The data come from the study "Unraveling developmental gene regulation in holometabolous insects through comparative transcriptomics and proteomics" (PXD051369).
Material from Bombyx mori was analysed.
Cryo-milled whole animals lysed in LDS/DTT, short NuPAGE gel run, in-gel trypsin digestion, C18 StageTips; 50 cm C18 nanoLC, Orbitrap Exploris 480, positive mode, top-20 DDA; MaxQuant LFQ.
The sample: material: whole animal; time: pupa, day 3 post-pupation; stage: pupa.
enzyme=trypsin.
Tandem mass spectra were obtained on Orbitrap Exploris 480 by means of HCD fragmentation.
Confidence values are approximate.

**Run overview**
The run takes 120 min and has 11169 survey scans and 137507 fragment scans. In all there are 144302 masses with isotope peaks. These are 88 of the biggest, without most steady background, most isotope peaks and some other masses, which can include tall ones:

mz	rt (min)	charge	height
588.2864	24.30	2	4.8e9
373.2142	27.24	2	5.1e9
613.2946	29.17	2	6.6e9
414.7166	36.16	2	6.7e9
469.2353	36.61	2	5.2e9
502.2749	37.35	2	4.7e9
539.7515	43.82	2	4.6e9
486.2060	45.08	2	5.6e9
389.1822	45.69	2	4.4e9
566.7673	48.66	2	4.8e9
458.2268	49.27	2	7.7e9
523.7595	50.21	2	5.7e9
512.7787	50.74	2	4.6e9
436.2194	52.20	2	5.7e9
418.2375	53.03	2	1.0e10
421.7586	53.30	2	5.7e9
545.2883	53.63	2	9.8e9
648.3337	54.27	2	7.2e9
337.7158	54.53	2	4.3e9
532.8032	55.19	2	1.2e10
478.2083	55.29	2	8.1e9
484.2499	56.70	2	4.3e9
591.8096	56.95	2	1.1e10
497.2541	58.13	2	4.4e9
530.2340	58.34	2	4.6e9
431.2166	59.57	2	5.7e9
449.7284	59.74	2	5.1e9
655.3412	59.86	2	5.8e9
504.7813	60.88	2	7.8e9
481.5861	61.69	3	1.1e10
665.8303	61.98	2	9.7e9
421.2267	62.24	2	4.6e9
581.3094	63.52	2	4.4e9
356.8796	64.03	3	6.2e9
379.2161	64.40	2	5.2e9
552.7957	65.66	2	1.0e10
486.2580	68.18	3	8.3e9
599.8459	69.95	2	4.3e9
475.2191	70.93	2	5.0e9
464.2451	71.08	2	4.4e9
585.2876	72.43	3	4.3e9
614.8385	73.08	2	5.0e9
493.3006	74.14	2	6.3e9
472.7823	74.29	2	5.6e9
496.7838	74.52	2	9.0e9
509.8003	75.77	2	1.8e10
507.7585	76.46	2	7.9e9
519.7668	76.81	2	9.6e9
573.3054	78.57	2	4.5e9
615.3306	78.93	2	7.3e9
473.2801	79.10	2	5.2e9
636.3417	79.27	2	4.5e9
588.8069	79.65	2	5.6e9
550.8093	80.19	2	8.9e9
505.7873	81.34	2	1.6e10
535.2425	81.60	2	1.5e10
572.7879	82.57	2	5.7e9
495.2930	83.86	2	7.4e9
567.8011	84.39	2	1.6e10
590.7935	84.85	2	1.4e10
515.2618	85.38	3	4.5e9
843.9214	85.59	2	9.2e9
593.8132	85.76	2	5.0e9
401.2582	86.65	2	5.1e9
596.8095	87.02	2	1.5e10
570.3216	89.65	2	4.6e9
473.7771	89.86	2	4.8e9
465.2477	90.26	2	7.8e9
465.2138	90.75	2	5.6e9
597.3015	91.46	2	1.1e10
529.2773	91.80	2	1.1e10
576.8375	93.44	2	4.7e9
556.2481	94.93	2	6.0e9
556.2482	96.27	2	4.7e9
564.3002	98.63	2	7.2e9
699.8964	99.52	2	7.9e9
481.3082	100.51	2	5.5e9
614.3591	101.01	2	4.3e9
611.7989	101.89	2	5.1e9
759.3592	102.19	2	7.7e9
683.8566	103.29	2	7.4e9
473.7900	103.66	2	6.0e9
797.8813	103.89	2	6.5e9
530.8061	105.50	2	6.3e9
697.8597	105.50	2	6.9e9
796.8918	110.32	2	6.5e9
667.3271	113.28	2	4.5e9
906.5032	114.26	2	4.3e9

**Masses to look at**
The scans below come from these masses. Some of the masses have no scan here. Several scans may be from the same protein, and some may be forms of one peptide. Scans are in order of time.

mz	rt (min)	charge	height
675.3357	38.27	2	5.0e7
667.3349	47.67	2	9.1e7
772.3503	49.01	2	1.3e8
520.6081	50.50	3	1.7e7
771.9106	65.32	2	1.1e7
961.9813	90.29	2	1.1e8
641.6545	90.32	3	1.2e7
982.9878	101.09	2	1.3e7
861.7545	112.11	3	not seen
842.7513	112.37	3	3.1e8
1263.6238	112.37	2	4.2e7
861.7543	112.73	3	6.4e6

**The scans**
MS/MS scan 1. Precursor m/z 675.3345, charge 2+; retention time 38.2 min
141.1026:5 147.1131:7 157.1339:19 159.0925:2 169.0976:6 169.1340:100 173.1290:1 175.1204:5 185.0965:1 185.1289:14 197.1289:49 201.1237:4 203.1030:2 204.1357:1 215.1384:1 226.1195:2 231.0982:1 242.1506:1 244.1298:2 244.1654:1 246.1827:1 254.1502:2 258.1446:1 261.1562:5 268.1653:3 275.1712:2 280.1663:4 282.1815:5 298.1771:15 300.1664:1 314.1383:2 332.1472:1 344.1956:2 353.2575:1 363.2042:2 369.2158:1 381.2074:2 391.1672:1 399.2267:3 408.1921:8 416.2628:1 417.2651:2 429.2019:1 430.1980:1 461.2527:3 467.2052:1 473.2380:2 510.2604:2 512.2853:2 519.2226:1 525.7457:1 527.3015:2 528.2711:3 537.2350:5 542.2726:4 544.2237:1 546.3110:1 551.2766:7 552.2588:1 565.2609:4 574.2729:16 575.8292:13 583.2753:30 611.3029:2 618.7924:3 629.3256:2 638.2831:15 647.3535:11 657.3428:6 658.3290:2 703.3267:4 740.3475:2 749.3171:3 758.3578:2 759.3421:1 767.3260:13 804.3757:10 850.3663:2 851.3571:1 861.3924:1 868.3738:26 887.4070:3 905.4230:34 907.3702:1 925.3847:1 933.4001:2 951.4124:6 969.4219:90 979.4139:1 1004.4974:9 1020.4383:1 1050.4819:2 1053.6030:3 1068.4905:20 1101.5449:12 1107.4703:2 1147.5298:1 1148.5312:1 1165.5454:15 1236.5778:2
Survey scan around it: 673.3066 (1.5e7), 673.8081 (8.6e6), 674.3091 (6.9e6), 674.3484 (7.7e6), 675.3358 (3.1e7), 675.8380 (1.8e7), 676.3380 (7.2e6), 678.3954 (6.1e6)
Rank 1: IAPVTTETEM(+15.99)NK (prob. 99%)
From: Counting factor associated protein D (A0A8R2HQW9)
Peak assignments:
internal PV-CO	169.1340
y8	969.4219
internal PV	197.1289
y8-CH4SO	905.4230
y10++	583.2753
y7	868.3738
y9	1068.4905
a2	157.1339
y10-H2O++	574.2729
y10	1165.5454
y5	638.2831
internal PVT	298.1771
b2	185.1289
y6	767.3260
y10-CH4SO	1101.5449
y7-CH4SO	804.3757
y9-CH4SO	1004.4974
y3	408.1921
y1	147.1131
y10-CH4SO++	551.2766
y8-H2O	951.4124
internal AP	169.0976
y2	261.1562
b3	282.1815
y4	537.2350
internal AP-CO	141.1026
internal PVT-H2O	280.1663
y6-CH4SO	703.3267
internal VT	201.1237
y11++	618.7924
internal PVTTE	528.2711
internal APV	268.1653
internal PVTT	399.2267
y6-H2O	749.3171
y3-CH4SO	344.1956
y9-H2O	1050.4819
y2-NH3	244.1298
y7-H2O	850.3663
y11	1236.5778
internal TT	203.1030
y4-CH4SO	473.2380
y9-H2O++	525.7457
y3-NH3	391.1672
internal APVT	369.2158
internal VT-CO	173.1290
y10-H2O isotope	1148.5312
y4-H2O	519.2226
y10-H2O	1147.5298
internal TE	231.0982
internal TTE	332.1472

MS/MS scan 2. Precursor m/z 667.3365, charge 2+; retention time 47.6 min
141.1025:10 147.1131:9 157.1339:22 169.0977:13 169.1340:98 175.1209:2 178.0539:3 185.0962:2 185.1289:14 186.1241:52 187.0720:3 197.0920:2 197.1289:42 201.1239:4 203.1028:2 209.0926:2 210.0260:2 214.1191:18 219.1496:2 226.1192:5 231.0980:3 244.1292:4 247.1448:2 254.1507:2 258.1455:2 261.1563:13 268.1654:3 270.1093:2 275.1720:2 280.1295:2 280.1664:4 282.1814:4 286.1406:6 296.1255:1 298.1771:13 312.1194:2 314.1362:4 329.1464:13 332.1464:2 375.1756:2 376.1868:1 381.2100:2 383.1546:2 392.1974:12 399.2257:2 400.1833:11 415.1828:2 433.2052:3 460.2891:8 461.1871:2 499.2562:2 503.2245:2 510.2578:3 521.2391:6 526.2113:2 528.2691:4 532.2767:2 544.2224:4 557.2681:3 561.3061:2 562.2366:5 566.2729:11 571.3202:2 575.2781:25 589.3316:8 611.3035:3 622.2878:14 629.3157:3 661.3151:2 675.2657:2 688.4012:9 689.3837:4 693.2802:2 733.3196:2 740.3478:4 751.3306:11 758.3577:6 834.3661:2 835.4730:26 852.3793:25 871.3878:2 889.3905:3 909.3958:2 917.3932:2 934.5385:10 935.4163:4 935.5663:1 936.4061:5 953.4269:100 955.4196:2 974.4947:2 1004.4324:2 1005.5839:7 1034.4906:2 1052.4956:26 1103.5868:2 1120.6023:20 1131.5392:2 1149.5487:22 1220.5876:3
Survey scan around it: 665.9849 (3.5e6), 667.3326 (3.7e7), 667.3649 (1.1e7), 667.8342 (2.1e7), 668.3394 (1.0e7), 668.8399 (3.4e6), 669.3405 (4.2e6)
Compared with scan 1, the neutral mass is about 16.00 Da lighter. Shared peaks include scan 1's b2, b3, y1 and y2. Moved by the same mass: that scan's y3 to 392.1974, y4 to 521.2391, y5 to 622.2878, y6 to 751.3306, y7 to 852.3793.
Rank 1: IAPVTTETEMNK (prob. 99%)
From: Counting factor associated protein D (A0A8R2HQW9)
Peak assignments:
y8	953.4269
internal PV-CO	169.1340
internal PV	197.1289
y9	1052.4956
y7	852.3793
y10++	575.2781
y10	1149.5487
a2	157.1339
b2	185.1289
y5	622.2878
internal PVT	298.1771
internal AP	169.0977
y2	261.1563
y3	392.1974
y6	751.3306
y10-H2O++	566.2729
internal AP-CO	141.1025
y1	147.1131
y4	521.2391
y8-NH3	936.4061
y8-H2O	935.4163
internal TTE-H2O	314.1362
internal PVT-H2O	280.1664
internal VT	201.1239
b3	282.1814
y2-NH3	244.1292
internal PVTTE	528.2691
y11	1220.5876
internal TE	231.0980
internal APV	268.1654
internal PVTTET	629.3157
internal PVTT	399.2257
y9-H2O	1034.4906
y6-H2O	733.3196
internal TTE	332.1464
internal TT	203.1028
internal TETE	461.1871
y10-H2O	1131.5392
y7-H2O	834.3661
y4-H2O	503.2245

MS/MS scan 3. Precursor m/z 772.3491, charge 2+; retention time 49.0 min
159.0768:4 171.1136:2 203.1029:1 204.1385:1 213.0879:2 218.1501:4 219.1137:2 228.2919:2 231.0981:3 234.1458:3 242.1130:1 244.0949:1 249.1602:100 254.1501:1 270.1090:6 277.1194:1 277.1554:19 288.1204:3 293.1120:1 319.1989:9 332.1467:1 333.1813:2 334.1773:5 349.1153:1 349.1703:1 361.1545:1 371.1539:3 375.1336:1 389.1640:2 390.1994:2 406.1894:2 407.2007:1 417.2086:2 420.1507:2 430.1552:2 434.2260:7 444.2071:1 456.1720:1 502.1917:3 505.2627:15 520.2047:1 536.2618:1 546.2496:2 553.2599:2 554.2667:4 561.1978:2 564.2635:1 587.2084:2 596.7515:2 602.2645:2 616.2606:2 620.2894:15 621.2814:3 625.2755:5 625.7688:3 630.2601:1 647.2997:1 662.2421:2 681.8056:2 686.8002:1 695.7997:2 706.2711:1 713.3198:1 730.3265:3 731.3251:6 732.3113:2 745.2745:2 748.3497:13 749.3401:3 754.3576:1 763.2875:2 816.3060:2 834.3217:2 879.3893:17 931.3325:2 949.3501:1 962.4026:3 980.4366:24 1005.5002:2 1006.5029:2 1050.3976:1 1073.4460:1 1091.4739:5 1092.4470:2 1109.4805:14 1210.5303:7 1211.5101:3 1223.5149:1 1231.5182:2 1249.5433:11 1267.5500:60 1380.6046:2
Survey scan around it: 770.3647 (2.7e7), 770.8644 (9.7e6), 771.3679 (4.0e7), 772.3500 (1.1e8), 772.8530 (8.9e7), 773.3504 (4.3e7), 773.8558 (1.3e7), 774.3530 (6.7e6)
Rank 1: YIGTETMQDADTAK (prob. 99%)
From: Counting factor associated protein D (A0A8R2HQW9)
Peak assignments:
a2	249.1602
y12	1267.5500
y9	980.4366
b2	277.1554
y8	879.3893
y6	620.2894
y5	505.2627
y10	1109.4805
y7	748.3497
y12-H2O	1249.5433
y3	319.1989
y11	1210.5303
y4	434.2260
y7-NH3	731.3251
internal GTE-H2O	270.1090
b3	334.1773
y10-H2O	1091.4739
y12-H2O++	625.2755
internal GT	159.0768
y2	218.1501
y12-NH3++	625.7688
internal GTE	288.1204
internal TE	231.0981
internal QDAD	430.1552
internal TE-H2O	213.0879
internal IG	171.1136
internal TET	332.1467
b6-H2O	647.2997
internal MQD	375.1336
internal TE-CO	203.1029
internal TMQ	361.1545
b5	564.2635
internal QD	244.0949

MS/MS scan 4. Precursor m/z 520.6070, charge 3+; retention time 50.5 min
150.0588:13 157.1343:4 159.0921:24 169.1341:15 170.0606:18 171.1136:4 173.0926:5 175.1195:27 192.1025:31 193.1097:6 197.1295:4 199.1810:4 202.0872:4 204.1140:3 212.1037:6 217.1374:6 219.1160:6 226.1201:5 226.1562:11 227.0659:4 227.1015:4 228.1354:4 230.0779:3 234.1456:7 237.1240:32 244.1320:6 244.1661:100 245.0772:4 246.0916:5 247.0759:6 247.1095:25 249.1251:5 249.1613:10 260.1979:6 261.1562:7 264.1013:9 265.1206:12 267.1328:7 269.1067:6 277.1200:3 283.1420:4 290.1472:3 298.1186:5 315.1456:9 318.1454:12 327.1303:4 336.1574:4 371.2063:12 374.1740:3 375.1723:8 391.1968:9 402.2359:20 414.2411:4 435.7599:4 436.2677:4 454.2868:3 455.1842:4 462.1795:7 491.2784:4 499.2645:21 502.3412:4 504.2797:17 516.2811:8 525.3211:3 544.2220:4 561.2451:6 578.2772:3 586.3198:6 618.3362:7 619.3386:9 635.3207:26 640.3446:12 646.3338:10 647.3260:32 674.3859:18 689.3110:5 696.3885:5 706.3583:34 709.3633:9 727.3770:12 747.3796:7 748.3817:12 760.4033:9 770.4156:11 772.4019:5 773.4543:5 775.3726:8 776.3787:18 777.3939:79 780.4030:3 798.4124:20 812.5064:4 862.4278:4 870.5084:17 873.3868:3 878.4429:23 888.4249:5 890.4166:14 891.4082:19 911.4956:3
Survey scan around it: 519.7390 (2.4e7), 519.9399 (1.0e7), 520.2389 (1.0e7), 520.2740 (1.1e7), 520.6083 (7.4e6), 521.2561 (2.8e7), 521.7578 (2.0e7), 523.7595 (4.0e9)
Rank 1: WQM(+15.99)VQPVGDKLNK selected as M+1 (prob. 90%)
From: Counting factor associated protein D (A0A8R2HQW9)
Peak assignments:
imm W	159.0921
y6	674.3859
y8	870.5084
b2	315.1456
b3	462.1795
y2	261.1562
b4	561.2451
y2-NH3	244.1320
y7	773.4543
b2-NH3	298.1186
b5	689.3110
y8++	435.7599
y4	502.3412
y9-NH3++	491.2784
b4-NH3	544.2220

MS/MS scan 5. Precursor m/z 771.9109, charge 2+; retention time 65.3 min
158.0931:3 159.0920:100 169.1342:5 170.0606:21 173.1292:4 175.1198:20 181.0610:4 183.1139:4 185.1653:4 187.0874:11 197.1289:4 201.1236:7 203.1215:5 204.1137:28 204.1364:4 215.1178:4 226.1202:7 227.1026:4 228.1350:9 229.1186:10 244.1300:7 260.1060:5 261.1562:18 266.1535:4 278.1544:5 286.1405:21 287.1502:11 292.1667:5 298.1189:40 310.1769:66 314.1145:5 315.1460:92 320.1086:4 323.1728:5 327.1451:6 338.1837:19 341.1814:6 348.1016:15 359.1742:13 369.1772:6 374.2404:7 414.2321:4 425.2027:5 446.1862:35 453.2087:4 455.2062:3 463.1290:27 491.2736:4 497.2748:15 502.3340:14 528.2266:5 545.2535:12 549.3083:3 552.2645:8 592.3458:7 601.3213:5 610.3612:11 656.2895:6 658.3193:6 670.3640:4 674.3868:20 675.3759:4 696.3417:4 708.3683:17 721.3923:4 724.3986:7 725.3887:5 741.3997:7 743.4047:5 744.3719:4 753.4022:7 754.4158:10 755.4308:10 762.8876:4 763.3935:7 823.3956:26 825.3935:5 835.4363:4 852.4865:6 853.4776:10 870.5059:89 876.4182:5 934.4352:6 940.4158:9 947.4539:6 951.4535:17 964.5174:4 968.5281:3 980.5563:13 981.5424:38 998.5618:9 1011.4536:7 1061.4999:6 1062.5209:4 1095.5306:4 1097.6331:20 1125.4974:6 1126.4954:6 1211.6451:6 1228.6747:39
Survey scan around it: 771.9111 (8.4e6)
Rank 1: WQMVQPVGDKLNK (prob. 99%)
From: Counting factor associated protein D (A0A8R2HQW9)
Peak assignments:
imm W	159.0920
b2	315.1460
y8	870.5059
b2-NH3	298.1189
y11	1228.6747
y9-NH3	981.5424
b3	446.1862
y10	1097.6331
y6	674.3868
y2	261.1562
internal PVGDK	497.2748
y4	502.3340
internal QMV	359.1742
y9-H2O	980.5563
b4	545.2535
internal PVGDKL	610.3612
a2	287.1502
y8-NH3	853.4776
internal VQ	228.1350
y9	998.5618
p-NH3++	763.3935
internal QP	226.1202
y2-NH3	244.1300
y3	374.2404
internal PVGD	369.1772
b5-NH3	656.2895
y11-NH3	1211.6451
internal PV-CO	169.1342
internal QM	260.1060
b4-NH3	528.2266
internal PV	197.1289
y9-NH3++	491.2736
internal GDKL	414.2321

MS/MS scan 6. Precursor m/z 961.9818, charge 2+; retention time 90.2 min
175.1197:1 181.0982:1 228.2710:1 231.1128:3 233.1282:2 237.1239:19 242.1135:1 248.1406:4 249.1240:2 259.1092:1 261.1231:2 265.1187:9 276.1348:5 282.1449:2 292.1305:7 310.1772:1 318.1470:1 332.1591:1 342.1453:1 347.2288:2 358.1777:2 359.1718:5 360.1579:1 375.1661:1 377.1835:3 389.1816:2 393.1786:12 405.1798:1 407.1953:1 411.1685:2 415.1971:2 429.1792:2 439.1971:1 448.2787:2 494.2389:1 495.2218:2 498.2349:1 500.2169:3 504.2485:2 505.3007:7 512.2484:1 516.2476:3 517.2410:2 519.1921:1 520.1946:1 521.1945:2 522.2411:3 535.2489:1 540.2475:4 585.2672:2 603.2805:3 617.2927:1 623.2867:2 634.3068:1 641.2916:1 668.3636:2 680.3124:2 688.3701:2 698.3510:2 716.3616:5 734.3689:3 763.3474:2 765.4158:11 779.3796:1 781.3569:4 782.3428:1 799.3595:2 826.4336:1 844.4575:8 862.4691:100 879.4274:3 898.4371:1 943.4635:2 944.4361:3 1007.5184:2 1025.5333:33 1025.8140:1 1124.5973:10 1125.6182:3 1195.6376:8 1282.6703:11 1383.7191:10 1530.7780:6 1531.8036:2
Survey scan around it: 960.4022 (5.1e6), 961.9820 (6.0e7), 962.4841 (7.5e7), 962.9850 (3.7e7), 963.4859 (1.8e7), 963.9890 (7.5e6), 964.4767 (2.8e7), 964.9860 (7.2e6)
Rank 1: TYQFTSAVYPPYGTSIK (prob. 99%)
From: Counting factor associated protein D (A0A8R2HQW9)
Peak assignments:
y8	862.4691
y9	1025.5333
a2	237.1239
b3	393.1786
y12	1282.6703
y7	765.4158
y10	1124.5973
y13	1383.7191
b2	265.1187
y11	1195.6376
y8-H2O	844.4575
internal YQ	292.1305
y5	505.3007
y14	1530.7780
internal QF	276.1348
internal QFT-H2O	359.1718
internal QF-CO	248.1406
b4	540.2475
b7-H2O	781.3569
internal PPYGT	516.2476
internal PPYGTS	603.2805
internal QFT	377.1835
b4-H2O	522.2411
internal FT-H2O	231.1128
y3	347.2288
internal YPP	358.1777
y9-H2O	1007.5184
internal PPYG	415.1971
y4	448.2787
internal YP	261.1231
b7	799.3595
y6	668.3636
internal YP-CO	233.1282
internal FT	249.1240
b5-H2O	623.2867
b3-H2O	375.1661
internal PYG	318.1470
b5	641.2916
b7-NH3	782.3428
internal YQF	439.1971
a4	512.2484
internal FTSA	407.1953
b8	898.4371

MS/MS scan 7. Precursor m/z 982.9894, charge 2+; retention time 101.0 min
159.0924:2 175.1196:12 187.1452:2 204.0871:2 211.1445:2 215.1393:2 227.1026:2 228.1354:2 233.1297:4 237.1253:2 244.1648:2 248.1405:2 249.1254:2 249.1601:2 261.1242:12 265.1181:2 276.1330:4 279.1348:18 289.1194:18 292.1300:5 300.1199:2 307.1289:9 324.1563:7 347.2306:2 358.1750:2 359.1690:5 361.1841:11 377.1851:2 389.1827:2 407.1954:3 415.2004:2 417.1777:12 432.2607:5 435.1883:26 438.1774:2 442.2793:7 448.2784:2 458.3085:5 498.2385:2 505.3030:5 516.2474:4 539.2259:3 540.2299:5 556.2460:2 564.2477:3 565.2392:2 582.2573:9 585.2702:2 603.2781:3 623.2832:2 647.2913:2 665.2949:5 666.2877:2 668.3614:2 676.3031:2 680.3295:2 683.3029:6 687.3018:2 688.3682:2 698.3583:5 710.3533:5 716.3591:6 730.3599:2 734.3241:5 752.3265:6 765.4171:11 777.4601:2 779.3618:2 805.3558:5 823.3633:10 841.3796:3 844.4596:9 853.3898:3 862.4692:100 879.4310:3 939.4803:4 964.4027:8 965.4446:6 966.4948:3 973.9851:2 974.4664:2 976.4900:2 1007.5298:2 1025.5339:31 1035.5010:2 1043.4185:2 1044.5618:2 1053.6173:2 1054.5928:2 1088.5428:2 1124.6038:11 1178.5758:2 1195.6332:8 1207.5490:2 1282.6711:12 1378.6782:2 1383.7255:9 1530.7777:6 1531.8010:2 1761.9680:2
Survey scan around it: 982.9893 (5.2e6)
Compared with scan 6, this peptide measures about 42.02 Da heavier. The peaks in common include that scan's y7, y8, y9, y10, y11, y12, y13 and y14. Shifted by that mass: that scan's b2 to 307.1289, b3 to 435.1883, b4 to 582.2573, b5 to 683.3029, b7 to 841.3796.
Rank 1: (+42.01)-TYQFTSAVYPPYGTSIK (prob. 85%)
From: Counting factor associated protein D (A0A8R2HQW9)
Peak assignments:
y8	862.4692
y9	1025.5339
b3	435.1883
a2	279.1348
b2-H2O	289.1194
internal YP	261.1242
b3-H2O	417.1777
y12	1282.6711
y10	1124.6038
y7	765.4171
b7-H2O	823.3633
b4	582.2573
b2	307.1289
y8-H2O	844.4596
y13	1383.7255
y11	1195.6332
b5	683.3029
y14	1530.7777
b6-H2O	752.3265
y5	505.3030
b5-H2O	665.2949
internal YQ	292.1300
internal PPYGT	516.2474
internal QF	276.1330
internal YP-CO	233.1297
internal PPYGTS	603.2781
b4-H2O	564.2477
b7	841.3796
a3	407.1954
p-NH3++	974.4664
internal PPYG	415.2004
y9-H2O	1007.5298
internal QFT	377.1851
y6	668.3614
y4	448.2784
y3	347.2306
internal QF-CO	248.1405
internal FT	249.1254
b5-NH3	666.2877
internal YPP	358.1750
b4-NH3	565.2392
p-H2O++	973.9851

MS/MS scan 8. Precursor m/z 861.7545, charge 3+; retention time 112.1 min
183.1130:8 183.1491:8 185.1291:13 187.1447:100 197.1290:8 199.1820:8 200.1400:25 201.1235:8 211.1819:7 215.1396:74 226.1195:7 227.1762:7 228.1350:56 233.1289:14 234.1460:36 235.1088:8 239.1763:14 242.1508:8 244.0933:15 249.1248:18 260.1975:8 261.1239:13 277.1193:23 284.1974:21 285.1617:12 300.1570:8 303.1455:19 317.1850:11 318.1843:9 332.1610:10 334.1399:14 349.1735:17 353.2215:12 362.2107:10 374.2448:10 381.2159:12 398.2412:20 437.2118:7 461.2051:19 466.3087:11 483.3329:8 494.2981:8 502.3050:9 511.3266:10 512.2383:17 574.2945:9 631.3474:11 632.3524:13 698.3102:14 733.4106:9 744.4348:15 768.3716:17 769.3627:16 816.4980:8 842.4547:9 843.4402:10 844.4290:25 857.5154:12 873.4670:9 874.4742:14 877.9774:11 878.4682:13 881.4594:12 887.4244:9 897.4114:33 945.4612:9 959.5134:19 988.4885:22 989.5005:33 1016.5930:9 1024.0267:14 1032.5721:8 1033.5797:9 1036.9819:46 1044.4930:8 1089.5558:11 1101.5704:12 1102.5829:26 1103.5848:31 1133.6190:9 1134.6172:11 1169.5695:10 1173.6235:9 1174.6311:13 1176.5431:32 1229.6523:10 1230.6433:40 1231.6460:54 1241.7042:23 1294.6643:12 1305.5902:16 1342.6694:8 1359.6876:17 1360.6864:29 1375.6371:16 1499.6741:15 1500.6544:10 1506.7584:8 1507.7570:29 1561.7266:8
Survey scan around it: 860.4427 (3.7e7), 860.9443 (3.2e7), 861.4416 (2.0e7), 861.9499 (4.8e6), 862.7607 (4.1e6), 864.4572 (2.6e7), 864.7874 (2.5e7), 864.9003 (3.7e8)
Rank 1: GLLNIPYAELH(+57.02)EPFYAWYDSK (prob. 85%)
From: Counting factor associated protein D (A0A8R2HQW9)
Peak assignments:
y16++	1036.9819
y2	234.1460
y9	1176.5431
b3	284.1974
b4	398.2412
y4	512.2383
y3	349.1735
y10	1305.5902
y6	769.3627
y11	1499.6741
y5	698.3102
b4-NH3	381.2159
b5	511.3266
b5-NH3	494.2981
a5	483.3329

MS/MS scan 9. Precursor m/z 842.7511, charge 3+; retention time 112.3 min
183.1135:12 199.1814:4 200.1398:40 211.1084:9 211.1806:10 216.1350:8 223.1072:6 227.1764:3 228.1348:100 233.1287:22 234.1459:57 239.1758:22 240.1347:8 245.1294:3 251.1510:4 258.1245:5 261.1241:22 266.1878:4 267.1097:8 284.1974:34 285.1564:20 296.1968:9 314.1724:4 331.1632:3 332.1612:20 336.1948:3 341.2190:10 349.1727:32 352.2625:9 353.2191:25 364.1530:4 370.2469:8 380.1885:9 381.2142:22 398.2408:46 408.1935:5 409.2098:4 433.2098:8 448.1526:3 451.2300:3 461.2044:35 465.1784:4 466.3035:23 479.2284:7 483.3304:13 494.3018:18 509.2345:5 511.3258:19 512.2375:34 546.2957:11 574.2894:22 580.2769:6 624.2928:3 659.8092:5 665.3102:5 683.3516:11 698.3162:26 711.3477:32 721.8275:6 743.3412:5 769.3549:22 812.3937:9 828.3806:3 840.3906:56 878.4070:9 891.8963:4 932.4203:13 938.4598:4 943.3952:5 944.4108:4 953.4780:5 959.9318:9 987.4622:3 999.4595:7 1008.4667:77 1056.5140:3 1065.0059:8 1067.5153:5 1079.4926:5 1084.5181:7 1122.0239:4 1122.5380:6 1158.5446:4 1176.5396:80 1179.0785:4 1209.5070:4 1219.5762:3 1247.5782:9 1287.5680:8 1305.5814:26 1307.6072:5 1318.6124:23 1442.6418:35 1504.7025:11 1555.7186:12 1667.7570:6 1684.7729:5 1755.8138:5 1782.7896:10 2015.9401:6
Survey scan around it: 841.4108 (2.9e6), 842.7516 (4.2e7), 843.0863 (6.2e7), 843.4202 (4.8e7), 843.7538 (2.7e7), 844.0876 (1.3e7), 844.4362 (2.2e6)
Relative to scan 8, this peptide measures about 57.01 Da lighter. Recurring here: scan 8's b5, y2, y3, y4, y5, y6, y9 and y10. Shifted by that mass, divided by the ion's charge: scan 8's y11 to 1442.6418, y16++ to 1008.4667.
Rank 1: GLLNIPYAELHEPFYAWYDSK (prob. 99%)
From: Counting factor associated protein D (A0A8R2HQW9)
Peak assignments:
internal LN	228.1348
y9	1176.5396
y16++	1008.4667
y2	234.1459
b4	398.2408
internal LN-CO	200.1398
internal PYAE	461.2044
y11	1442.6418
b3	284.1974
y4	512.2375
y3	349.1727
internal PYAELH	711.3477
y5	698.3162
y10	1305.5814
b4-NH3	381.2142
y6	769.3549
internal PYAEL	574.2894
internal PY	261.1241
internal PY-CO	233.1287
internal PYA	332.1612
b5	511.3258
b5-NH3	494.3018
a5	483.3304
y7	932.4203
y12	1555.7186
internal LLN	341.2190
y14++	878.4070
y15++	959.9318
internal HE	267.1097
a4	370.2469
y17++	1065.0059
y10-H2O	1287.5680
y2-H2O	216.1350
y16-H2O++	999.4595
internal PFYA	479.2284
y16	2015.9401
y13-NH3	1667.7570
y11++	721.8275
y8	1079.4926
y13	1684.7729
internal PFY	408.1935
y14	1755.8138
internal PFYAW	665.3102
internal AW	258.1245
internal ELHE	509.2345
internal YAE	364.1530
internal LH	251.1510
y18++	1122.0239
internal LL-CO	199.1814
internal AEL	314.1724
b3-H2O	266.1878
internal WYD	465.1784
y3-H2O	331.1632
internal AELH	451.2300
internal LL	227.1764
internal PF	245.1294

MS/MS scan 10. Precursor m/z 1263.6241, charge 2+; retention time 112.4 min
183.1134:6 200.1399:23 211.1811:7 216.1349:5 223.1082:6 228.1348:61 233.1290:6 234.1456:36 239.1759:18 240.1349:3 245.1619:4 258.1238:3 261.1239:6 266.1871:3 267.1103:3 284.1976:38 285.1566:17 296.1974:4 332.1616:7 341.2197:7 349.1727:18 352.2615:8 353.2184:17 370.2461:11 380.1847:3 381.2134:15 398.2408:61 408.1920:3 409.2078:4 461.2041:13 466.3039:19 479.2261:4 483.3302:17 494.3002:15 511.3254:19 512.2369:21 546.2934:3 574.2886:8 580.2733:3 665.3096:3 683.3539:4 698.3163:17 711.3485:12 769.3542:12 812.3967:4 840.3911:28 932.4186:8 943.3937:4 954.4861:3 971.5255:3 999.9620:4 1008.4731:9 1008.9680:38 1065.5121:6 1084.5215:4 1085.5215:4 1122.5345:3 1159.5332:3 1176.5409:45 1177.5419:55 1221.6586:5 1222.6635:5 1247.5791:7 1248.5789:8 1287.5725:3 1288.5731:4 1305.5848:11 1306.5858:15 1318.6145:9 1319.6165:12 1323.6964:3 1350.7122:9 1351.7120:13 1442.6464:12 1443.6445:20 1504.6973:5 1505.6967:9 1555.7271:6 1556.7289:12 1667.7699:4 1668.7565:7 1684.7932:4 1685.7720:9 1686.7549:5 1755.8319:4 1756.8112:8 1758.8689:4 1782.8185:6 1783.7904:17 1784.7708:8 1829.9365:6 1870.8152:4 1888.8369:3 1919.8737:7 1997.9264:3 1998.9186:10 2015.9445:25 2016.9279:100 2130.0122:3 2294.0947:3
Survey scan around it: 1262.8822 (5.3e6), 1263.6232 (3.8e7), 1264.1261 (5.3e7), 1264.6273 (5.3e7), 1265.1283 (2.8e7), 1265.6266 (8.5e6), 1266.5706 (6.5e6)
The same neutral mass as scan 9, at another charge and at about the same time. Shared peaks include scan 9's y5, y6, y7, y9, y10, y11, y12 and y16++.
Rank 1: GLLNIPYAELHEPFYAWYDSK (prob. 99%)
From: Counting factor associated protein D (A0A8R2HQW9)
Peak assignments:
b4	398.2408
y9 isotope	1177.5419
y9	1176.5409
b3	284.1976
y2	234.1456
y4	512.2369
y11 isotope	1443.6445
b5	511.3254
y3	349.1727
y5	698.3163
a5	483.3302
y10 isotope	1306.5858
b5-NH3	494.3002
b4-NH3	381.2134
b12 isotope	1351.7120
internal PYAE	461.2041
y11	1442.6464
y6	769.3542
internal PYAELH	711.3485
y10	1305.5848
a4	370.2461
b12	1350.7122
y16++	1008.4731
internal PYAEL	574.2886
y7	932.4186
internal PYA	332.1616
internal LLN	341.2197
y12	1555.7271
b11 isotope	1222.6635
b11	1221.6586
y2-H2O	216.1349
y10-H2O isotope	1288.5731
y16-NH3++	999.9620
y10-H2O	1287.5725
internal PFYAW	665.3096
b3-H2O	266.1871
internal PFY	408.1920
b9	971.5255
y16-H2O	1997.9264

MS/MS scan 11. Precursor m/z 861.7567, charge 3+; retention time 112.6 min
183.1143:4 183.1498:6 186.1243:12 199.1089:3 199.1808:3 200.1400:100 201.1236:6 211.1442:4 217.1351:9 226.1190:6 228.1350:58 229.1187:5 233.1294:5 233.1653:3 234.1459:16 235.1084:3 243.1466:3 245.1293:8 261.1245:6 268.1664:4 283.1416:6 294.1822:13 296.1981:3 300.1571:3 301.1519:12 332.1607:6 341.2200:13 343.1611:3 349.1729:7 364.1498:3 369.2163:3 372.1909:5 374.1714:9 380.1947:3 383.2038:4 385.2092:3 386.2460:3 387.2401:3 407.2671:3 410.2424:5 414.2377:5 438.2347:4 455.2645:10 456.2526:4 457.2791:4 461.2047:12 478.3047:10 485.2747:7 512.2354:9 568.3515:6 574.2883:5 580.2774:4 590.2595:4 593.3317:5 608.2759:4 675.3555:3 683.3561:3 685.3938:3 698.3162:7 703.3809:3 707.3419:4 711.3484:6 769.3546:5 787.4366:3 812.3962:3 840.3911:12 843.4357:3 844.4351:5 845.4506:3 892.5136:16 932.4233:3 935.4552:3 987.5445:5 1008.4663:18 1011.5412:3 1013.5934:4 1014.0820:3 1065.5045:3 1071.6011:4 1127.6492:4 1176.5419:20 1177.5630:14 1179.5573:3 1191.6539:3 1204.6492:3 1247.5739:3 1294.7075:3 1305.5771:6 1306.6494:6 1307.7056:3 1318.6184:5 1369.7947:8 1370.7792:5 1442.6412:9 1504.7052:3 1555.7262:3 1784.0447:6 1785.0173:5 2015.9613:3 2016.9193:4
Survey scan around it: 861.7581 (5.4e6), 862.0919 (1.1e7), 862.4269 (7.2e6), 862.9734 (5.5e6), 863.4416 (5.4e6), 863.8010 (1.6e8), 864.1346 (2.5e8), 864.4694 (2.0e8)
Same precursor as scan 8. A modification may sit on another residue here, which would move the fragments between the two sites. Recurring here: scan 8's y2, y3, y4, y5, y6, y9 and y10.
Rank 1: (+57.02)-GLLNIPYAELHEPFYAWYDSK (prob. 75%)
From: Counting factor associated protein D (A0A8R2HQW9), if the peptide is right
Peak assignments:
a2	200.1400
b2	228.1350
y9	1176.5419
y16++	1008.4663
y2	234.1459
b3	341.2200
internal PYAE	461.2047
b4	455.2645
internal PF-CO	217.1351
internal EPF	374.1714
y4	512.2354
y11	1442.6412
internal PF	245.1293
y3	349.1729
y5	698.3162
y10	1305.5771
internal PYAELH	711.3484
b5	568.3515
internal PY	261.1245
internal PYA	332.1607
internal IP-CO	183.1498
internal PY-CO	233.1294
y6	769.3546
internal PYAEL	574.2883
internal IP	211.1442
b4-NH3	438.2347
internal YA	235.1084
y7	932.4233
y12	1555.7262
internal YAE	364.1498
internal ELH	380.1947

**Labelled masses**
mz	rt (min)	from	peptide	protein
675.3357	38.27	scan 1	IAPVTTETEM(+15.99)NK	Counting factor associated protein D (A0A8R2HQW9)
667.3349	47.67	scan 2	IAPVTTETEMNK	Counting factor associated protein D (A0A8R2HQW9)
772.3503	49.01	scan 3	YIGTETMQDADTAK	Counting factor associated protein D (A0A8R2HQW9)
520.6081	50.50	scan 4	WQM(+15.99)VQPVGDKLNK selected as M+1	Counting factor associated protein D (A0A8R2HQW9)
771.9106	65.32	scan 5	WQMVQPVGDKLNK	Counting factor associated protein D (A0A8R2HQW9)
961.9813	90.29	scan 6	TYQFTSAVYPPYGTSIK	Counting factor associated protein D (A0A8R2HQW9)
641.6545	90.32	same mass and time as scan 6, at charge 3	TYQFTSAVYPPYGTSIK	Counting factor associated protein D (A0A8R2HQW9)
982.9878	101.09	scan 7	(+42.01)-TYQFTSAVYPPYGTSIK	Counting factor associated protein D (A0A8R2HQW9)
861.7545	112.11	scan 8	GLLNIPYAELH(+57.02)EPFYAWYDSK	Counting factor associated protein D (A0A8R2HQW9)
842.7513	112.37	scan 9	GLLNIPYAELHEPFYAWYDSK	Counting factor associated protein D (A0A8R2HQW9)
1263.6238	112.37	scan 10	GLLNIPYAELHEPFYAWYDSK	Counting factor associated protein D (A0A8R2HQW9)
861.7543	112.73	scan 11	(+57.02)-GLLNIPYAELHEPFYAWYDSK (uncertain)	Counting factor associated protein D (A0A8R2HQW9), if the peptide is right

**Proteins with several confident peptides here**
- Scans 1, 2, 3, 4, 5, 6, 7, 8, 9 and 10: 5 peptides of Counting factor associated protein D (A0A8R2HQW9). These scans cover residues 51-71, 86-114 and 142-168 of its 570 residues. Scan 11 may belong here too.